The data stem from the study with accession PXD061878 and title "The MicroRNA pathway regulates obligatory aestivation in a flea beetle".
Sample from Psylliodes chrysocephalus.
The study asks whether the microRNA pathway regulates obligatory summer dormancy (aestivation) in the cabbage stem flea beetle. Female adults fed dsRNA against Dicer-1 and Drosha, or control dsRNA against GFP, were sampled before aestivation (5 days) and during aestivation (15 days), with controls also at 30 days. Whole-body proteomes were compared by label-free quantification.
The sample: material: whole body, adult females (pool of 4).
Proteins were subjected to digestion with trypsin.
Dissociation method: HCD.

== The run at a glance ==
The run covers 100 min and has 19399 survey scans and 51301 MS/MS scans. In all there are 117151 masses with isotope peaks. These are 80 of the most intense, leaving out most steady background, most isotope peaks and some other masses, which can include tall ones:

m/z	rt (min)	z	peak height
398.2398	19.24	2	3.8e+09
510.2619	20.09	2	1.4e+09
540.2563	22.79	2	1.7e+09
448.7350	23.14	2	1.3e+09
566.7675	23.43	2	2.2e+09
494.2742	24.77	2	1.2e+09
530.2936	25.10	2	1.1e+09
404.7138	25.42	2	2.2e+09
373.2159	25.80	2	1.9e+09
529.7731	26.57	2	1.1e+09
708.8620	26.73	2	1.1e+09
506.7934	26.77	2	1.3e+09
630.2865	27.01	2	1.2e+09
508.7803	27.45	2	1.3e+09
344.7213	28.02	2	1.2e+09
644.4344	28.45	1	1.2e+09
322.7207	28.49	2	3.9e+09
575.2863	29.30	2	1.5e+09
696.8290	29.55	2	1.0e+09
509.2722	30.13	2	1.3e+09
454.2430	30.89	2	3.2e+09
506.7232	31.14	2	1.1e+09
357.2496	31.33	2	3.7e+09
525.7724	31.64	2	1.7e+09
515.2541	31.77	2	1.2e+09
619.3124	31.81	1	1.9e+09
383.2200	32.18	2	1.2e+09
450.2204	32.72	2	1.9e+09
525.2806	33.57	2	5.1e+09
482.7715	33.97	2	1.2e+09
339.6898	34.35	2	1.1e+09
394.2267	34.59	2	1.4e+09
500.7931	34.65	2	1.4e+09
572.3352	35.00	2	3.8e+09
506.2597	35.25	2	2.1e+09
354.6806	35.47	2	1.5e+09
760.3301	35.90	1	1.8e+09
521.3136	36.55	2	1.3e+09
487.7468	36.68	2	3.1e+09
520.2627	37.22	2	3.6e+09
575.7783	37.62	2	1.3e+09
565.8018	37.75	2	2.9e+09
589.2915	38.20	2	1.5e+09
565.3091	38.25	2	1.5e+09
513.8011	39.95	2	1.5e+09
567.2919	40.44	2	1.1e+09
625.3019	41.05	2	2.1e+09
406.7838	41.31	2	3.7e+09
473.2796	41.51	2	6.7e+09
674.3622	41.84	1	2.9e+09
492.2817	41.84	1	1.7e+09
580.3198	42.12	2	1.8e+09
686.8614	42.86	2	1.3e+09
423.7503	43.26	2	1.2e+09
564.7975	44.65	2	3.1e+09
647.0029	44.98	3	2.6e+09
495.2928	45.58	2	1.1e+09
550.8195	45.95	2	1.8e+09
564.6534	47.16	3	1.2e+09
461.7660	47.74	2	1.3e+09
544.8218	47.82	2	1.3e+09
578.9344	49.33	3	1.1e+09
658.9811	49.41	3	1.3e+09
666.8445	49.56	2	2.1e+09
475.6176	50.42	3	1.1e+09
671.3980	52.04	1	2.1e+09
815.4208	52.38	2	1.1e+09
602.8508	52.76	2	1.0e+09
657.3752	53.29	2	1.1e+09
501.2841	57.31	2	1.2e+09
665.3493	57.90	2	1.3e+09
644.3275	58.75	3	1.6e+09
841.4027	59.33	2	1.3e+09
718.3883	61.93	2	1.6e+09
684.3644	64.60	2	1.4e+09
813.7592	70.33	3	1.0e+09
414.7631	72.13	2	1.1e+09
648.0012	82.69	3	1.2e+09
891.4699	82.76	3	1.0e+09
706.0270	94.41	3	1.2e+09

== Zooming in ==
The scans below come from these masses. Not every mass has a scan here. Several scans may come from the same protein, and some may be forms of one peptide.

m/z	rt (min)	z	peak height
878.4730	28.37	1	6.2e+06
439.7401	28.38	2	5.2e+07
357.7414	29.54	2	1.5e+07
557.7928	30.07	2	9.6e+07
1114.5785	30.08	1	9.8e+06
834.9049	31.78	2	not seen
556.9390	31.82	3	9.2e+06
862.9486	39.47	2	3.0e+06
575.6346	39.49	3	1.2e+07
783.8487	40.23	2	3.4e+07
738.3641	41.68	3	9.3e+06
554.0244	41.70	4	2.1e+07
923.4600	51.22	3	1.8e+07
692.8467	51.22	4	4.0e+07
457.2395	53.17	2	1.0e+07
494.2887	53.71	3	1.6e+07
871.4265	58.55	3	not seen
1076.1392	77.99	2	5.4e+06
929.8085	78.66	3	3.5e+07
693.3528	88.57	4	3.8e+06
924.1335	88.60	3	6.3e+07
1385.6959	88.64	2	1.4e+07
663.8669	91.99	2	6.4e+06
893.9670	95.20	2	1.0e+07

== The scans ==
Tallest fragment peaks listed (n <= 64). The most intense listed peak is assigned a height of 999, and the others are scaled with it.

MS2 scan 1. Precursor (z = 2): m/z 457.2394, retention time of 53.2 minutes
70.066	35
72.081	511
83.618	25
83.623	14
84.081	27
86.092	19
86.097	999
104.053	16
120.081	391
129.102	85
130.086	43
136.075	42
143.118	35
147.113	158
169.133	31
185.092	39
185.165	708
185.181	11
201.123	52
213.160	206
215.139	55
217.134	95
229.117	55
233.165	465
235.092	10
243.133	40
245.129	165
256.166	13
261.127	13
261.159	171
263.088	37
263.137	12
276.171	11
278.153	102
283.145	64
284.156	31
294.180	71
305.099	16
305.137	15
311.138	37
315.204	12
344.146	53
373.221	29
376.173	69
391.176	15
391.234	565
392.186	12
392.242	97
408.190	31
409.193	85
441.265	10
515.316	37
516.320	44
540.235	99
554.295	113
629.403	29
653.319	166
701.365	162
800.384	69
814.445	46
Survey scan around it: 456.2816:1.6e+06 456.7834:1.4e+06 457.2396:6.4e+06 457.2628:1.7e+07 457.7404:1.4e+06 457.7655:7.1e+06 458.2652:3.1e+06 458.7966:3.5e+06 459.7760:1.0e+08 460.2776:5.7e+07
Match: LFIMMMK
Confidence: near certain, 99%
Source protein: Proline dehydrogenase (PSYICH_LOCUS14308, A0A9P0D8L2)
Peaks accounted for: 147.113 [y1], 278.153 [y2], 409.193 [y3], 540.235 [y4], 653.319 [y5], 800.384 [y6], 261.159 [b2], 129.102 [y1-H2O], 130.086 [y1-NH3], 261.127 [y2-NH3], 392.186 [y6-NH3 2+], 233.165 [a2], 235.092 [int. MM-CO], 245.129 [int. IM], 263.088 [int. MM], 376.173 [int. IMM], 84.081 [immonium K-NH3], 86.097 [immonium L/I], 104.053 [immonium M], 120.081 [immonium F]
Apparently also in the isolation window: VLFYPFK (2+, m/z 457.26): 213.160 [b2], 294.180 [y2], 391.234 [y3], 554.295 [y4], 701.365 [y5], 814.445 [y6]

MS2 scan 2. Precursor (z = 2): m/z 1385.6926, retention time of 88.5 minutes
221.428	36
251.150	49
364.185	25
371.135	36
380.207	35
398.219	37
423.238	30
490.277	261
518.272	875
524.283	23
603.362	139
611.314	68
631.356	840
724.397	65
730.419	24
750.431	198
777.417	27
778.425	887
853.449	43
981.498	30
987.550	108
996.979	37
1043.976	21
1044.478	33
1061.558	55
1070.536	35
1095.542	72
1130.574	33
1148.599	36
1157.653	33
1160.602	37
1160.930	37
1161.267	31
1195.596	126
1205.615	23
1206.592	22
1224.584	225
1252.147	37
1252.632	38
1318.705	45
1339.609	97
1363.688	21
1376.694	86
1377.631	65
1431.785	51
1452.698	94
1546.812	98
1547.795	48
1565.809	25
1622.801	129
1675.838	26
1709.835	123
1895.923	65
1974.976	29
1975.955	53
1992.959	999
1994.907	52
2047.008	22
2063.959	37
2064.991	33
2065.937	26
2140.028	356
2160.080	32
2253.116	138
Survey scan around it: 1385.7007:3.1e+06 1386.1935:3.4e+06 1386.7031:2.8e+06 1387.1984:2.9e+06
Match: [Gln->pyro-Glu]-QGVLHLFPWSGIIDENQELSTTFR
Confidence: near certain, 99%
Source protein: Proline dehydrogenase (PSYICH_LOCUS14308, A0A9P0D8L2)
Peaks accounted for: 423.238 [y3], 524.283 [y4], 611.314 [y5], 724.397 [y6], 853.449 [y7], 981.498 [y8], 1095.542 [y9], 1224.584 [y10], 1339.609 [y11], 1452.698 [y12], 1565.809 [y13], 1622.801 [y14], 1709.835 [y15], 1895.923 [y16], 1992.959 [y17], 996.979 [y17 2+], 2140.028 [y18], 1070.536 [y18 2+], 2253.116 [y19], 1195.596 [y20 2+], 1252.147 [y21 2+], 518.272 [b5], 631.356 [b6], 778.425 [b7], 1061.558 [b9], 1148.599 [b10], 1205.615 [b11], 1318.705 [b12], 1431.785 [b13], 1546.812 [b14], 1675.838 [b15], 2047.008 [b18], 2160.080 [b19], 1206.592 [y10-H2O], 1547.795 [y13-H2O], 1974.976 [y17-H2O], 1975.955 [y17-NH3], 364.185 [b4-NH3], 1130.574 [b10-H2O], 490.277 [a5], 603.362 [a6], 750.431 [a7], 1376.694 [prec-H2O 2+], 251.150 [int. LH], 398.219 [int. HLF]

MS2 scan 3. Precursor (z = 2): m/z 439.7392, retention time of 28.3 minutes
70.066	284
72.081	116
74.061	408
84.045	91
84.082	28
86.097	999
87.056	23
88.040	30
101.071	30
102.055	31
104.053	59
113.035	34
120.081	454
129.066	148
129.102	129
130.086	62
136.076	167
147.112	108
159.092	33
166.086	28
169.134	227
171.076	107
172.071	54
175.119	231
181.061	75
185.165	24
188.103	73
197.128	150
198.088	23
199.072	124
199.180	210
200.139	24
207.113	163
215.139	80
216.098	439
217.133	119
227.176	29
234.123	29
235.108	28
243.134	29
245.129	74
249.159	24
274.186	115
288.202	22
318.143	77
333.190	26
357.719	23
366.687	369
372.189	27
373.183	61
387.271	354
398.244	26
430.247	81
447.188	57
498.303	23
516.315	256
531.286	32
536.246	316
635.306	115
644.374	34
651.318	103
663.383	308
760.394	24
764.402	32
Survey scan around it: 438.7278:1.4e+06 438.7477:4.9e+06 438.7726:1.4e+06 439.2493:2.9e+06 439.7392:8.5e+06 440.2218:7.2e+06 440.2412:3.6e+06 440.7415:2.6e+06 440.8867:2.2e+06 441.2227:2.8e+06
Match: TNFELVR
Confidence: near certain, 99%
Source protein: Proline dehydrogenase (PSYICH_LOCUS14308, A0A9P0D8L2)
Peaks accounted for: 175.119 [y1], 274.186 [y2], 387.271 [y3], 516.315 [y4], 663.383 [y5], 216.098 [b2], 498.303 [y4-H2O], 760.394 [y6-NH3], 198.088 [b2-H2O], 199.072 [b2-NH3], 74.061 [a1], 188.103 [a2], 215.139 [int. EL-CO], 243.134 [int. EL], 72.081 [immonium V], 84.045 [immonium E-H2O], 86.097 [immonium L/I], 87.056 [immonium N], 102.055 [immonium E], 120.081 [immonium F]

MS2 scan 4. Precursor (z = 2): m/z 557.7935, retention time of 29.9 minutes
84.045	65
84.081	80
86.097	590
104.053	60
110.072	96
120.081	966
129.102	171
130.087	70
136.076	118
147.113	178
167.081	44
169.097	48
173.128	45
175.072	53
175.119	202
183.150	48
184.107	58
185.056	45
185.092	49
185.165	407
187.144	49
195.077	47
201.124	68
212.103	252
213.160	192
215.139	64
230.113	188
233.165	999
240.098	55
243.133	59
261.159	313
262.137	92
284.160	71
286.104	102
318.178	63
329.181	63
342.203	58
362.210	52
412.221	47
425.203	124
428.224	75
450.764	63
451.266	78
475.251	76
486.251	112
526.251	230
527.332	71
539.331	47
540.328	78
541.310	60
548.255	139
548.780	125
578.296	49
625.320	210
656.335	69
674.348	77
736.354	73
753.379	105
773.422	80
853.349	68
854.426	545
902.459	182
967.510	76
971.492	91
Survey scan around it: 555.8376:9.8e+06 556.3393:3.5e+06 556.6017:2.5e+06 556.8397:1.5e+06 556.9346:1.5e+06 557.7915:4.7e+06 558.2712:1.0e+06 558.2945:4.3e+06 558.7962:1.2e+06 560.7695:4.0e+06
Match: FLTQVTYDK
Confidence: near certain, 99%
Source protein: Proline dehydrogenase (PSYICH_LOCUS14308, A0A9P0D8L2)
Peaks accounted for: 147.113 [y1], 262.137 [y2], 425.203 [y3], 526.251 [y4], 625.320 [y5], 753.379 [y6], 854.426 [y7], 967.510 [y8], 261.159 [b2], 362.210 [b3], 129.102 [y1-H2O], 130.087 [y1-NH3], 736.354 [y6-NH3], 475.251 [y8-H2O 2+], 233.165 [a2], 173.128 [int. VT-CO], 187.144 [int. LT-CO], 201.124 [int. VT], 212.103 [int. TQ-H2O], 215.139 [int. LT], 230.113 [int. TQ], 329.181 [int. TQV], 84.045 [immonium Q-NH3], 84.081 [immonium K-NH3], 86.097 [immonium L/I], 120.081 [immonium F], 136.076 [immonium Y]

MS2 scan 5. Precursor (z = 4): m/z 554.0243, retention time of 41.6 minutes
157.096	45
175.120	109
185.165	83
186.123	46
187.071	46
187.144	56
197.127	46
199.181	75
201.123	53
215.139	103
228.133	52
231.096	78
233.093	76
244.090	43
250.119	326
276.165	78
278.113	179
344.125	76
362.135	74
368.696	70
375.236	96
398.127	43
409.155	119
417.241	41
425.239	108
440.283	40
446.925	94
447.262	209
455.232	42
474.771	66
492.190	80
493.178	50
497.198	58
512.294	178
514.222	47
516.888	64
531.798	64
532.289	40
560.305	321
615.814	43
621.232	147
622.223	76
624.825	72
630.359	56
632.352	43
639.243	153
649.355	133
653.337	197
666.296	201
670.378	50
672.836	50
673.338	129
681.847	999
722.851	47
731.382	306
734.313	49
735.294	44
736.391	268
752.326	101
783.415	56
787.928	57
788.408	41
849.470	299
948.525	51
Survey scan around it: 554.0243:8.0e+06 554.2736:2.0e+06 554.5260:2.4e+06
Match: NYMTEIVGGEGNVLSHHVTR
Confidence: near certain, 99%
Source protein: Proline dehydrogenase (PSYICH_LOCUS14308, A0A9P0D8L2)
Peaks accounted for: 175.120 [y1], 276.165 [y2], 375.236 [y3], 512.294 [y4], 649.355 [y5], 736.391 [y6], 368.696 [y6 2+], 849.470 [y7], 425.239 [y7 2+], 948.525 [y8], 474.771 [y8 2+], 531.798 [y9 2+], 560.305 [y10 2+], 624.825 [y11 2+], 653.337 [y12 2+], 681.847 [y13 2+], 731.382 [y14 2+], 787.928 [y15 2+], 278.113 [b2], 409.155 [b3], 639.243 [b5], 752.326 [b6], 615.814 [y11-H2O 2+], 672.836 [y13-H2O 2+], 673.338 [y13-NH3 2+], 492.190 [b4-H2O], 493.178 [b4-NH3], 621.232 [b5-H2O], 622.223 [b5-NH3], 734.313 [b6-H2O], 735.294 [b6-NH3], 250.119 [a2], 157.096 [int. VG], 187.071 [int. GE], 201.123 [int. LS], 231.096 [int. TE]

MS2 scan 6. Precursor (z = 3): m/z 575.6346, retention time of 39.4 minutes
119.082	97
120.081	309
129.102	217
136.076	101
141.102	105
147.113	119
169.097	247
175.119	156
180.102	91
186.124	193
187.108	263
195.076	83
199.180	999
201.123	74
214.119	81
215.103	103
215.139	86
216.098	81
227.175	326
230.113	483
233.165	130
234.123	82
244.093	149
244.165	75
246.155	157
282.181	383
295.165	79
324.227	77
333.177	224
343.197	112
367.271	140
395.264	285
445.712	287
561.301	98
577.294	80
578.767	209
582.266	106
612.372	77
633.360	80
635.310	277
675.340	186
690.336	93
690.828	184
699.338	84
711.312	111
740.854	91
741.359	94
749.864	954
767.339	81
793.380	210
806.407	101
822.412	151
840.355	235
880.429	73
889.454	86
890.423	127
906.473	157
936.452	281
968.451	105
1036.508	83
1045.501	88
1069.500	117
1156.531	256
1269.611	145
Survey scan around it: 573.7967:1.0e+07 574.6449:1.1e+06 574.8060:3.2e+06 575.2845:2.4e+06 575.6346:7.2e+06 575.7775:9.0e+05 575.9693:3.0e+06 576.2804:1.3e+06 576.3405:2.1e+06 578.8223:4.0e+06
Match: LITQLSTKEEEMFR
Confidence: near certain, 99%
Source protein: Proline dehydrogenase (PSYICH_LOCUS14308, A0A9P0D8L2)
Peaks accounted for: 175.119 [y1], 582.266 [y4], 711.312 [y5], 840.355 [y6], 968.451 [y7], 1069.500 [y8], 1156.531 [y9], 578.767 [y9 2+], 1269.611 [y10], 635.310 [y10 2+], 699.338 [y11 2+], 749.864 [y12 2+], 806.407 [y13 2+], 227.175 [b2], 690.336 [y11-H2O 2+], 690.828 [y11-NH3 2+], 740.854 [y12-H2O 2+], 199.180 [a2], 201.123 [int. LS], 215.139 [int. IT], 230.113 [int. TQ], 343.197 [int. ITQ], 120.081 [immonium F], 741.359 [y12-H2O 2+ M+1]
Apparently also in the isolation window: DVNFNSLDAR (2+, m/z 575.78): 215.103 [b2], 246.155 [y2], 561.301 [y5], 675.340 [y6], 822.412 [y7], 936.452 [y8]

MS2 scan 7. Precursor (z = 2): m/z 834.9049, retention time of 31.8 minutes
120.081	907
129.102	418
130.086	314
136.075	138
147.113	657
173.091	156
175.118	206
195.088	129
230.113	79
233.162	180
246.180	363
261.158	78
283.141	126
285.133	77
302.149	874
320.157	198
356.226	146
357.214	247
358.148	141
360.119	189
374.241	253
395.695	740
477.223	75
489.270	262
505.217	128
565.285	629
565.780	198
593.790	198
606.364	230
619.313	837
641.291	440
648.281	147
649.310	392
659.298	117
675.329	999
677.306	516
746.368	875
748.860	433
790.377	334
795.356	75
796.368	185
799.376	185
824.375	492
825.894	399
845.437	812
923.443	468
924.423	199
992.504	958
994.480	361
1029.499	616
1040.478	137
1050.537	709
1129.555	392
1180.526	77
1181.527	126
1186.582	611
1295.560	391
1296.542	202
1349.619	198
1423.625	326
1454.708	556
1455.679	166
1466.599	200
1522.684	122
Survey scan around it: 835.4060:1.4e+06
Match: ATFYGHFVAGEDQVK
Confidence: near certain, 99%
Source protein: Proline dehydrogenase (PSYICH_LOCUS14308, A0A9P0D8L2)
Peaks accounted for: 147.113 [y1], 246.180 [y2], 374.241 [y3], 489.270 [y4], 675.329 [y6], 746.368 [y7], 845.437 [y8], 992.504 [y9], 1129.555 [y10], 565.285 [y10 2+], 1186.582 [y11], 593.790 [y11 2+], 748.860 [y13 2+], 799.376 [y14 2+], 173.091 [b2], 320.157 [b3], 677.306 [b6], 824.375 [b7], 923.443 [b8], 994.480 [b9], 1180.526 [b11], 1295.560 [b12], 648.281 [b12 2+], 1423.625 [b13], 1522.684 [b14], 129.102 [y1-H2O], 130.086 [y1-NH3], 356.226 [y3-H2O], 357.214 [y3-NH3], 790.377 [y14-H2O 2+], 302.149 [b3-H2O], 659.298 [b6-H2O], 649.310 [a6], 825.894 [prec-H2O 2+], 195.088 [int. GH], 285.133 [int. HF], 358.148 [int. YGH], 505.217 [int. FYGH], 120.081 [immonium F], 136.075 [immonium Y]

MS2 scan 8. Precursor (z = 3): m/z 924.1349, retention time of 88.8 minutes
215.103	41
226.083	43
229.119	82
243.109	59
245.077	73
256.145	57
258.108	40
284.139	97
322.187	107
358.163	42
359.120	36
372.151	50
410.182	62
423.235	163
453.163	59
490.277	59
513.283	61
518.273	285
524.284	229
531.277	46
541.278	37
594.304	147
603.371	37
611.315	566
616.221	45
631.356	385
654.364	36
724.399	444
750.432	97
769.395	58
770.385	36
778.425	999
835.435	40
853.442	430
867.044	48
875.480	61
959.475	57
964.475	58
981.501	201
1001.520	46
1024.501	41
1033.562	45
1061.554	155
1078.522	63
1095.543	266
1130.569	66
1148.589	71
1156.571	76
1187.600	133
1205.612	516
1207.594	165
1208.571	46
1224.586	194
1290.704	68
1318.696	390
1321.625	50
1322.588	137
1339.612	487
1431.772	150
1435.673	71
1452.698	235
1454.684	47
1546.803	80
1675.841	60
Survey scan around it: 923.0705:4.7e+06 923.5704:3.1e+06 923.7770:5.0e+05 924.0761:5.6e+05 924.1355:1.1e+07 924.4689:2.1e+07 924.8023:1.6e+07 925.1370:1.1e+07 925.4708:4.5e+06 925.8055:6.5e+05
Same neutral mass as scan 2, in a different charge state and at about the same time. Shared peaks include that scan's y5, y6, y7, y8, y9, y10, y11 and y12.
Match: [Gln->pyro-Glu]-QGVLHLFPWSGIIDENQELSTTFR
Confidence: near certain, 99%
Source protein: Proline dehydrogenase (PSYICH_LOCUS14308, A0A9P0D8L2)
Peaks accounted for: 322.187 [y2], 423.235 [y3], 524.284 [y4], 611.315 [y5], 724.399 [y6], 853.442 [y7], 981.501 [y8], 1095.543 [y9], 1224.586 [y10], 1339.612 [y11], 1452.698 [y12], 518.273 [b5], 631.356 [b6], 778.425 [b7], 875.480 [b8], 1061.554 [b9], 531.277 [b9 2+], 1148.589 [b10], 1205.612 [b11], 1318.696 [b12], 1431.772 [b13], 1546.803 [b14], 1675.841 [b15], 959.475 [b17 2+], 835.435 [y7-H2O], 964.475 [y8-NH3], 1078.522 [y9-NH3], 1322.588 [y11-NH3], 1435.673 [y12-NH3], 1130.569 [b10-H2O], 1187.600 [b11-H2O], 594.304 [b11-H2O 2+], 490.277 [a5], 750.432 [a7], 1033.562 [a9], 1290.704 [a12], 229.119 [int. ID], 243.109 [int. NQ], 245.077 [int. DE], 256.145 [int. PW-CO], 258.108 [int. QE], 284.139 [int. PW], 358.163 [int. IDE], 359.120 [int. DEN], 372.151 [int. ENQ], 541.278 [int. PWSGI], 654.364 [int. PWSGII]

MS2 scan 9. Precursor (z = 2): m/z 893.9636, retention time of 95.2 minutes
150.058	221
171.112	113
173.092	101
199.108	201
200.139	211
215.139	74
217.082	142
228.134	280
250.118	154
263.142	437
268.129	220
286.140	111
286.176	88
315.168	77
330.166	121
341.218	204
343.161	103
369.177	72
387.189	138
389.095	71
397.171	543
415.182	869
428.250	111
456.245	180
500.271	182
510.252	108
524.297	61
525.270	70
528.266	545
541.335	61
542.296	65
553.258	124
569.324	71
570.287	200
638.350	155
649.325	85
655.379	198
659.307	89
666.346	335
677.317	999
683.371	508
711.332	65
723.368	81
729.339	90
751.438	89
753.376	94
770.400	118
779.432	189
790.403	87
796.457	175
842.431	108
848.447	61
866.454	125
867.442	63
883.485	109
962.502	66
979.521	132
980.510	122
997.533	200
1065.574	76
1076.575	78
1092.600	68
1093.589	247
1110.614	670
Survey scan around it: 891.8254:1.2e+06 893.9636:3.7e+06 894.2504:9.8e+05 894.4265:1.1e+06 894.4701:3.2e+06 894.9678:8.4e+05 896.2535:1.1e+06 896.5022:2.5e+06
Match: NLLDNILSNIPTSEIM
Confidence: near certain, 99%
Source protein: Hemolymph juvenile hormone binding protein (PSYICH_LOCUS113, A0A9P0CGA9)
Peaks accounted for: 150.058 [y1], 263.142 [y2], 677.317 [y6], 790.403 [y7], 228.134 [b2], 341.218 [b3], 456.245 [b4], 570.287 [b5], 683.371 [b6], 796.457 [b7], 883.485 [b8], 997.533 [b9], 1110.614 [b10], 659.307 [y6-H2O], 553.258 [b5-NH3], 666.346 [b6-NH3], 779.432 [b7-NH3], 866.454 [b8-NH3], 979.521 [b9-H2O], 980.510 [b9-NH3], 1092.600 [b10-H2O], 1093.589 [b10-NH3], 200.139 [a2], 428.250 [a4], 542.296 [a5], 655.379 [a6], 171.112 [int. PT-CO], 199.108 [int. PT], 217.082 [int. SE], 268.129 [int. PTS-H2O], 286.140 [int. PTS], 315.168 [int. LSN], 330.166 [int. SEI], 343.161 [int. LDN], 415.182 [int. PTSE], 528.266 [int. PTSEI]

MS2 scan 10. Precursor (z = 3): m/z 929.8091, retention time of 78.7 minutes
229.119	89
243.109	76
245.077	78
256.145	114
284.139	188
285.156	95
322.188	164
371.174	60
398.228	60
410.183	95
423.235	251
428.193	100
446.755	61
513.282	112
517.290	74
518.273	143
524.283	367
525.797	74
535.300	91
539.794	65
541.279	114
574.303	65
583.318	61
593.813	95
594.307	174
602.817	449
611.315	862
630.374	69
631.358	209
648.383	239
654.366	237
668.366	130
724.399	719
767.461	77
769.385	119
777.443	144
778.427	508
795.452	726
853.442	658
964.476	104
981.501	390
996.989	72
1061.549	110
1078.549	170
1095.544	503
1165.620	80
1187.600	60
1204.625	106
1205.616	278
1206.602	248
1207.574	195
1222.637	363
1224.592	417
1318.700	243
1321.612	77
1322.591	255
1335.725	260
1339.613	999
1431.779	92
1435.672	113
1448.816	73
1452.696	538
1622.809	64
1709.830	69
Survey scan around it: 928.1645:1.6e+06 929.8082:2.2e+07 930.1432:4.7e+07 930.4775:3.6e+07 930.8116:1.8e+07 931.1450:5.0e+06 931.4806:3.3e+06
Against scan 8, the neutral mass is about 17.02 Da heavier. Recurring here: scan 8's y5, y6, y7, y8, y9, y10, y11 and y12. Moved by the same mass, divided by the ion's charge: that scan's b5 to 535.300, b6 to 648.383, b7 to 795.452, b9 2+ to 539.794, b10 to 1165.620.
Match: QGVLHLFPWSGIIDENQELSTTFR
Confidence: near certain, 99%
Source protein: Proline dehydrogenase (PSYICH_LOCUS14308, A0A9P0D8L2)
Peaks accounted for: 322.188 [y2], 423.235 [y3], 524.283 [y4], 611.315 [y5], 724.399 [y6], 853.442 [y7], 981.501 [y8], 1095.544 [y9], 1224.592 [y10], 1339.613 [y11], 1452.696 [y12], 1622.809 [y14], 1709.830 [y15], 996.989 [y17 2+], 285.156 [b3], 535.300 [b5], 648.383 [b6], 795.452 [b7], 398.228 [b7 2+], 446.755 [b8 2+], 539.794 [b9 2+], 1165.620 [b10], 1222.637 [b11], 1335.725 [b12], 668.366 [b12 2+], 1448.816 [b13], 964.476 [y8-NH3], 1321.612 [y11-H2O], 1322.591 [y11-NH3], 1435.672 [y12-NH3], 517.290 [b5-H2O], 518.273 [b5-NH3], 630.374 [b6-H2O], 631.358 [b6-NH3], 777.443 [b7-H2O], 778.427 [b7-NH3], 1061.549 [b9-NH3], 574.303 [b10-H2O 2+], 1204.625 [b11-H2O], 1205.616 [b11-NH3], 602.817 [b11-H2O 2+], 1318.700 [b12-NH3], 1431.779 [b13-NH3], 767.461 [a7], 229.119 [int. ID], 243.109 [int. NQ], 245.077 [int. DE], 256.145 [int. PW-CO], 284.139 [int. PW], 371.174 [int. PWS], 428.193 [int. PWSG], 541.279 [int. PWSGI], 654.366 [int. PWSGII]

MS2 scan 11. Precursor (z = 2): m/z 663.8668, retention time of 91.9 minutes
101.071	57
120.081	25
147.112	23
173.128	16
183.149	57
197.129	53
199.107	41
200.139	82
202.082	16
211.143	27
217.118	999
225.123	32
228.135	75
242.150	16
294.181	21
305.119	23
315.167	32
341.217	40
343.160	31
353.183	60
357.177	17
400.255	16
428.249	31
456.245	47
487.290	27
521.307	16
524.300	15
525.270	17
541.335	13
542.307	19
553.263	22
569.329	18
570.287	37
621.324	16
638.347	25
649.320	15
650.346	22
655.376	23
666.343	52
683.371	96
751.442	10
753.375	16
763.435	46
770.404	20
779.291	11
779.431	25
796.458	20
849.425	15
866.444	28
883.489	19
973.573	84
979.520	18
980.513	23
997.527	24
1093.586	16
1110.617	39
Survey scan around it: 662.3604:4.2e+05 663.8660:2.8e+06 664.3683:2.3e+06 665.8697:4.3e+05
Compared with scan 9, this peptide measures about 460.19 Da lighter. Recurring here: scan 9's b3, b4, b5, b6, b7, b8, b9 and b10. Shifted by that mass: scan 9's y6 to 217.118 (y2 here).
Match: NLLDNILSNIPT
Confidence: near certain, 99%
Source protein: Hemolymph juvenile hormone binding protein (PSYICH_LOCUS113, A0A9P0CGA9)
Peaks accounted for: 217.118 [y2], 228.135 [b2], 341.217 [b3], 456.245 [b4], 570.287 [b5], 683.371 [b6], 796.458 [b7], 883.489 [b8], 997.527 [b9], 1110.617 [b10], 199.107 [y2-H2O], 553.263 [b5-NH3], 666.343 [b6-NH3], 779.431 [b7-NH3], 979.520 [b9-H2O], 980.513 [b9-NH3], 1093.586 [b10-NH3], 200.139 [a2], 428.249 [a4], 655.376 [a6], 183.149 [int. IP-CO], 202.082 [int. SN], 211.143 [int. IP], 315.167 [int. LSN], 343.160 [int. LDN]

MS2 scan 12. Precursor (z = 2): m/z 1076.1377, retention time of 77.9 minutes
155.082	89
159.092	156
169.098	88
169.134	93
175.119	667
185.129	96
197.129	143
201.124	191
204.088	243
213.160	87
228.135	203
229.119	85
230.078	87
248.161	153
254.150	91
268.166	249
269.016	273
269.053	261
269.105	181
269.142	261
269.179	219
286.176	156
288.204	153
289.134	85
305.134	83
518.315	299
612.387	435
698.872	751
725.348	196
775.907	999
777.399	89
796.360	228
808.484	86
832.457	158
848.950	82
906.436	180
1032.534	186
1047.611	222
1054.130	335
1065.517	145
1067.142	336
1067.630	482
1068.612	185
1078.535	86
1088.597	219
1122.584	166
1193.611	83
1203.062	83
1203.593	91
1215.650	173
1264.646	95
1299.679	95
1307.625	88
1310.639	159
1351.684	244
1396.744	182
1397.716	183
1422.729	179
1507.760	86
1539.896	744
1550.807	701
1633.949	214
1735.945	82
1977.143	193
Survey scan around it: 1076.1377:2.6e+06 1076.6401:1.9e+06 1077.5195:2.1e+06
Match: LTALGRPQLLLQLSEVIMR
Confidence: very likely, 90%
Source protein: Proline dehydrogenase (PSYICH_LOCUS14308, A0A9P0D8L2)
Peaks accounted for: 175.119 [y1], 518.315 [y4], 1088.597 [y9], 1539.896 [y13], 286.176 [b3], 612.387 [b6], 1633.949 [b15], 1977.143 [b18], 289.134 [y2-NH3], 197.129 [b2-H2O], 268.166 [b3-H2O], 808.484 [b15-H2O 2+], 1067.142 [prec-H2O 2+], 1067.630 [prec-NH3 2+]

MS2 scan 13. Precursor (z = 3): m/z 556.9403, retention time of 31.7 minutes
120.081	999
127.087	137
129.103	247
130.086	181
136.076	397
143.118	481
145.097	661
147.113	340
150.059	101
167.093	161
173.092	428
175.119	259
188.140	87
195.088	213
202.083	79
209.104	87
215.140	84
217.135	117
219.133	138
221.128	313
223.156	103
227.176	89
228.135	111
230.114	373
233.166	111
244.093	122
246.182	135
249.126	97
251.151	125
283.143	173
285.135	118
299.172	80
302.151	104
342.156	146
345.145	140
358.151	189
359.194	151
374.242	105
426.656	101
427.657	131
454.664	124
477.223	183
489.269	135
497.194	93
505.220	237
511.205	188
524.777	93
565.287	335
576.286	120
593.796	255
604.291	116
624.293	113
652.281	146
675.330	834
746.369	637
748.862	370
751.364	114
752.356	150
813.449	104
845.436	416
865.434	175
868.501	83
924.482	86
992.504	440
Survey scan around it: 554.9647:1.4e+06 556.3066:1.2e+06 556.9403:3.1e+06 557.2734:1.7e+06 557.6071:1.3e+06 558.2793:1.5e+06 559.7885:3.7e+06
Same neutral mass as scan 7, in a different charge state and at about the same time. The peaks in common include that scan's y4, y6, y7, y8, y9, y10 2+, y11 2+ and y13 2+.
Match: ATFYGHFVAGEDQVK
Confidence: near certain, 99%
Source protein: Proline dehydrogenase (PSYICH_LOCUS14308, A0A9P0D8L2)
Peaks accounted for: 147.113 [y1], 246.182 [y2], 374.242 [y3], 489.269 [y4], 675.330 [y6], 746.369 [y7], 845.436 [y8], 992.504 [y9], 565.287 [y10 2+], 593.796 [y11 2+], 748.862 [y13 2+], 173.092 [b2], 129.103 [y1-H2O], 130.086 [y1-NH3], 302.151 [b3-H2O], 145.097 [a2], 167.093 [int. GH-CO], 195.088 [int. GH], 221.128 [int. TF-CO], 228.135 [int. QV], 244.093 [int. DQ], 249.126 [int. TF], 285.135 [int. HF], 342.156 [int. GHF], 358.151 [int. YGH], 505.220 [int. FYGH], 120.081 [immonium F], 136.076 [immonium Y]

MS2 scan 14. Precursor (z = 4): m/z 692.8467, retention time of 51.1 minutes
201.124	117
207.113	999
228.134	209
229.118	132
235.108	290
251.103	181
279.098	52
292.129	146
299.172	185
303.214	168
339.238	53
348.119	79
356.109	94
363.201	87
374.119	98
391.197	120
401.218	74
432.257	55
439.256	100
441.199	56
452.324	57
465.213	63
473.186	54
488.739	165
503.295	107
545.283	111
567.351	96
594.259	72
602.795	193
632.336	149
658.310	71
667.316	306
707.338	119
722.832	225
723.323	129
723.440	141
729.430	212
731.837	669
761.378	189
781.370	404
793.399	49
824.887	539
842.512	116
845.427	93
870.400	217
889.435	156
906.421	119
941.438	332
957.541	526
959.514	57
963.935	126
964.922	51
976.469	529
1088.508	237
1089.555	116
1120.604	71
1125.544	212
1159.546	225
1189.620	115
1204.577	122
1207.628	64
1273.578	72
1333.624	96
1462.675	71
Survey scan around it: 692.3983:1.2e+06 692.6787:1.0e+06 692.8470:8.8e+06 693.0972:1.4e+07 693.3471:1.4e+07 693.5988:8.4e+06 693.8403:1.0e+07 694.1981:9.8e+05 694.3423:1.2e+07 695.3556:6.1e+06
Match: SFGVKPILDYSVEEDISQEEAEKR
Confidence: near certain, 99%
Source protein: Proline dehydrogenase (PSYICH_LOCUS14308, A0A9P0D8L2)
Peaks accounted for: 303.214 [y2], 432.257 [y3], 503.295 [y4], 632.336 [y5], 761.378 [y6], 889.435 [y7], 976.469 [y8], 488.739 [y8 2+], 1089.555 [y9], 545.283 [y9 2+], 1204.577 [y10], 602.795 [y10 2+], 1333.624 [y11], 667.316 [y11 2+], 1462.675 [y12], 731.837 [y12 2+], 781.370 [y13 2+], 824.887 [y14 2+], 906.421 [y15 2+], 963.935 [y16 2+], 1125.544 [y19 2+], 793.399 [y20 3+], 845.427 [y22 3+], 235.108 [b2], 292.129 [b3], 391.197 [b4], 729.430 [b7], 842.512 [b8], 957.541 [b9], 1120.604 [b10], 1207.628 [b11], 658.310 [y11-H2O 2+], 722.832 [y12-H2O 2+], 723.323 [y12-NH3 2+], 1189.620 [b11-H2O], 207.113 [a2], 363.201 [a4], 201.124 [int. IS], 229.118 [int. LD], 251.103 [int. YS], 279.098 [int. DY], 339.238 [int. KPI], 356.109 [int. EED-H2O], 374.119 [int. EED], 439.256 [int. PILD], 452.324 [int. KPIL], 473.186 [int. VEED]
Apparently also in the isolation window: INAFAYLEC[Carbamidomethyl]SAK (2+, m/z 693.84): 228.134 [b2], 299.172 [b3], 465.213 [y4], 594.259 [y5], 707.338 [y6], 870.400 [y7], 941.438 [y8], 1088.508 [y9], 1159.546 [y10]

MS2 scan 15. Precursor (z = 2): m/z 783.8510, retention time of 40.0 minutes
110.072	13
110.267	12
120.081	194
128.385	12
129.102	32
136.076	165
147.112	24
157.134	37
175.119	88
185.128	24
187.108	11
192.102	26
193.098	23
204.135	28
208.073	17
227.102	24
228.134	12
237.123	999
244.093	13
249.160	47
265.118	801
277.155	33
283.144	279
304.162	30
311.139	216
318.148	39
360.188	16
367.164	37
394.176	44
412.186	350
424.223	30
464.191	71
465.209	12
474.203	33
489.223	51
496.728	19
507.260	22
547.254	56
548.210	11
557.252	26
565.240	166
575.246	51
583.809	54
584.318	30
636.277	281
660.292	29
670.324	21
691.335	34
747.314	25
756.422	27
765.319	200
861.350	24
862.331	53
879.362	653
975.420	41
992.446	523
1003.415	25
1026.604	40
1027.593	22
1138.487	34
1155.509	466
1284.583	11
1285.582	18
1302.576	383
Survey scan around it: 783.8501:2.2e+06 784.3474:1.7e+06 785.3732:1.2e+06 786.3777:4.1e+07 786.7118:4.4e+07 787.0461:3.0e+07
Match: TYFYLNEATC[Carbamidomethyl]ER
Confidence: near certain, 99%
Source protein: Proline dehydrogenase (PSYICH_LOCUS14308, A0A9P0D8L2)
Peaks accounted for: 175.119 [y1], 304.162 [y2], 464.191 [y3], 565.240 [y4], 636.277 [y5], 765.319 [y6], 879.362 [y7], 992.446 [y8], 496.728 [y8 2+], 1155.509 [y9], 1302.576 [y10], 265.118 [b2], 412.186 [b3], 575.246 [b4], 548.210 [y4-NH3], 747.314 [y6-H2O], 861.350 [y7-H2O], 862.331 [y7-NH3], 975.420 [y8-NH3], 1138.487 [y9-NH3], 394.176 [b3-H2O], 670.324 [b5-H2O], 237.123 [a2], 547.254 [a4], 228.134 [int. LN], 244.093 [int. NE], 249.160 [int. YL-CO], 277.155 [int. YL], 283.144 [int. YF-CO], 311.139 [int. YF], 424.223 [int. FYL], 474.203 [int. YFY], 120.081 [immonium F], 136.076 [immonium Y]

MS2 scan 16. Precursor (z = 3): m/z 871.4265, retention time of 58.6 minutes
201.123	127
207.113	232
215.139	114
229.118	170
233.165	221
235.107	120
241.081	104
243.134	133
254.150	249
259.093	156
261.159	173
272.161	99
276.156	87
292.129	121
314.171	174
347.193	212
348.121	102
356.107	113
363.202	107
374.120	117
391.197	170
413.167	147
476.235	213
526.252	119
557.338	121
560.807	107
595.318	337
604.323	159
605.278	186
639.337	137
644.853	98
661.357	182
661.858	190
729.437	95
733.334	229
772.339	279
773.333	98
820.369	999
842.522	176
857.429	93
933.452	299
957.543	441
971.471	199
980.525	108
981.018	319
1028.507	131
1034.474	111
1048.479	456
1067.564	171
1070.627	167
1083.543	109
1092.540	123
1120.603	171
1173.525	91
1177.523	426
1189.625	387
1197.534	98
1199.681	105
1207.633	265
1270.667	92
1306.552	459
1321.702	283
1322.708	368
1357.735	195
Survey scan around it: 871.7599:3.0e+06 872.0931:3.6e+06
Against scan 14, the neutral mass is about 156.10 Da lighter. The peaks in common include scan 14's b2, b3, b4, b7, b8, b9, b10 and b11. Shifted by that mass: scan 14's y3 to 276.156 (y2 here), y4 to 347.193 (y3 here), y5 to 476.235 (y4 here), y6 to 605.278 (y5 here), y7 to 733.334 (y6 here).
Match: SFGVKPILDYSVEEDISQEEAEK
Confidence: near certain, 99%
Source protein: Proline dehydrogenase (PSYICH_LOCUS14308, A0A9P0D8L2)
Peaks accounted for: 276.156 [y2], 347.193 [y3], 476.235 [y4], 605.278 [y5], 733.334 [y6], 820.369 [y7], 933.452 [y8], 1048.479 [y9], 1177.523 [y10], 1306.552 [y11], 235.107 [b2], 292.129 [b3], 391.197 [b4], 729.437 [b7], 842.522 [b8], 957.543 [b9], 1120.603 [b10], 560.807 [b10 2+], 1207.633 [b11], 604.323 [b11 2+], 1189.625 [b11-H2O], 595.318 [b11-H2O 2+], 644.853 [b12-H2O 2+], 207.113 [a2], 363.202 [a4], 201.123 [int. IS], 229.118 [int. LD], 241.081 [int. EE-H2O], 259.093 [int. EE], 356.107 [int. EED-H2O], 374.120 [int. EED]

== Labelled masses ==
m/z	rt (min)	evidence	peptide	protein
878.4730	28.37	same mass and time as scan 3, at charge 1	TNFELVR	Proline dehydrogenase (A0A9P0D8L2)
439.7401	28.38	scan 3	TNFELVR	Proline dehydrogenase (A0A9P0D8L2)
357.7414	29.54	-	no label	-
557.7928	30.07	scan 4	FLTQVTYDK	Proline dehydrogenase (A0A9P0D8L2)
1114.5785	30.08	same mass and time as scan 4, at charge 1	FLTQVTYDK	Proline dehydrogenase (A0A9P0D8L2)
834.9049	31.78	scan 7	ATFYGHFVAGEDQVK	Proline dehydrogenase (A0A9P0D8L2)
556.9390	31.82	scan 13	ATFYGHFVAGEDQVK	Proline dehydrogenase (A0A9P0D8L2)
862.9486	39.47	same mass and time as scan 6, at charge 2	LITQLSTKEEEMFR	Proline dehydrogenase (A0A9P0D8L2)
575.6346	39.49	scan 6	LITQLSTKEEEMFR	Proline dehydrogenase (A0A9P0D8L2)
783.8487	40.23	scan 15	TYFYLNEATC[Carbamidomethyl]ER	Proline dehydrogenase (A0A9P0D8L2)
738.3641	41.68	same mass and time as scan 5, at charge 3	NYMTEIVGGEGNVLSHHVTR	Proline dehydrogenase (A0A9P0D8L2)
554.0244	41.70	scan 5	NYMTEIVGGEGNVLSHHVTR	Proline dehydrogenase (A0A9P0D8L2)
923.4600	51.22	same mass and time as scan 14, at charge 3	SFGVKPILDYSVEEDISQEEAEKR	Proline dehydrogenase (A0A9P0D8L2)
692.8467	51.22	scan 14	SFGVKPILDYSVEEDISQEEAEKR	Proline dehydrogenase (A0A9P0D8L2)
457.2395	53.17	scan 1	LFIMMMK	Proline dehydrogenase (A0A9P0D8L2)
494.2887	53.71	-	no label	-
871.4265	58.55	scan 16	SFGVKPILDYSVEEDISQEEAEK	Proline dehydrogenase (A0A9P0D8L2)
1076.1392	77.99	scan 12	LTALGRPQLLLQLSEVIMR	Proline dehydrogenase (A0A9P0D8L2)
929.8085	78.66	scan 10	QGVLHLFPWSGIIDENQELSTTFR	Proline dehydrogenase (A0A9P0D8L2)
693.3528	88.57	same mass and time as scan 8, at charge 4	[Gln->pyro-Glu]-QGVLHLFPWSGIIDENQELSTTFR	Proline dehydrogenase (A0A9P0D8L2)
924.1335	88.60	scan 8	[Gln->pyro-Glu]-QGVLHLFPWSGIIDENQELSTTFR	Proline dehydrogenase (A0A9P0D8L2)
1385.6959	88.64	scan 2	[Gln->pyro-Glu]-QGVLHLFPWSGIIDENQELSTTFR	Proline dehydrogenase (A0A9P0D8L2)
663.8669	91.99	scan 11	NLLDNILSNIPT	Hemolymph juvenile hormone binding protein (A0A9P0CGA9)
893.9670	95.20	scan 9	NLLDNILSNIPTSEIM	Hemolymph juvenile hormone binding protein (A0A9P0CGA9)

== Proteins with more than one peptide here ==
- Scans 1, 2, 3, 4, 5, 6, 7, 8, 10, 12, 13, 14, 15 and 16: 11 peptides of Proline dehydrogenase (PSYICH_LOCUS14308, A0A9P0D8L2). These scans cover residues 79-85, 117-138, 148-171, 210-221, 254-272, 275-294, 313-345 and 357-370 of its 625 residues.
- Scans 9 and 11: 2 peptides of Hemolymph juvenile hormone binding protein (PSYICH_LOCUS113, A0A9P0CGA9). These scans cover residues 234-249 of its 249 residues.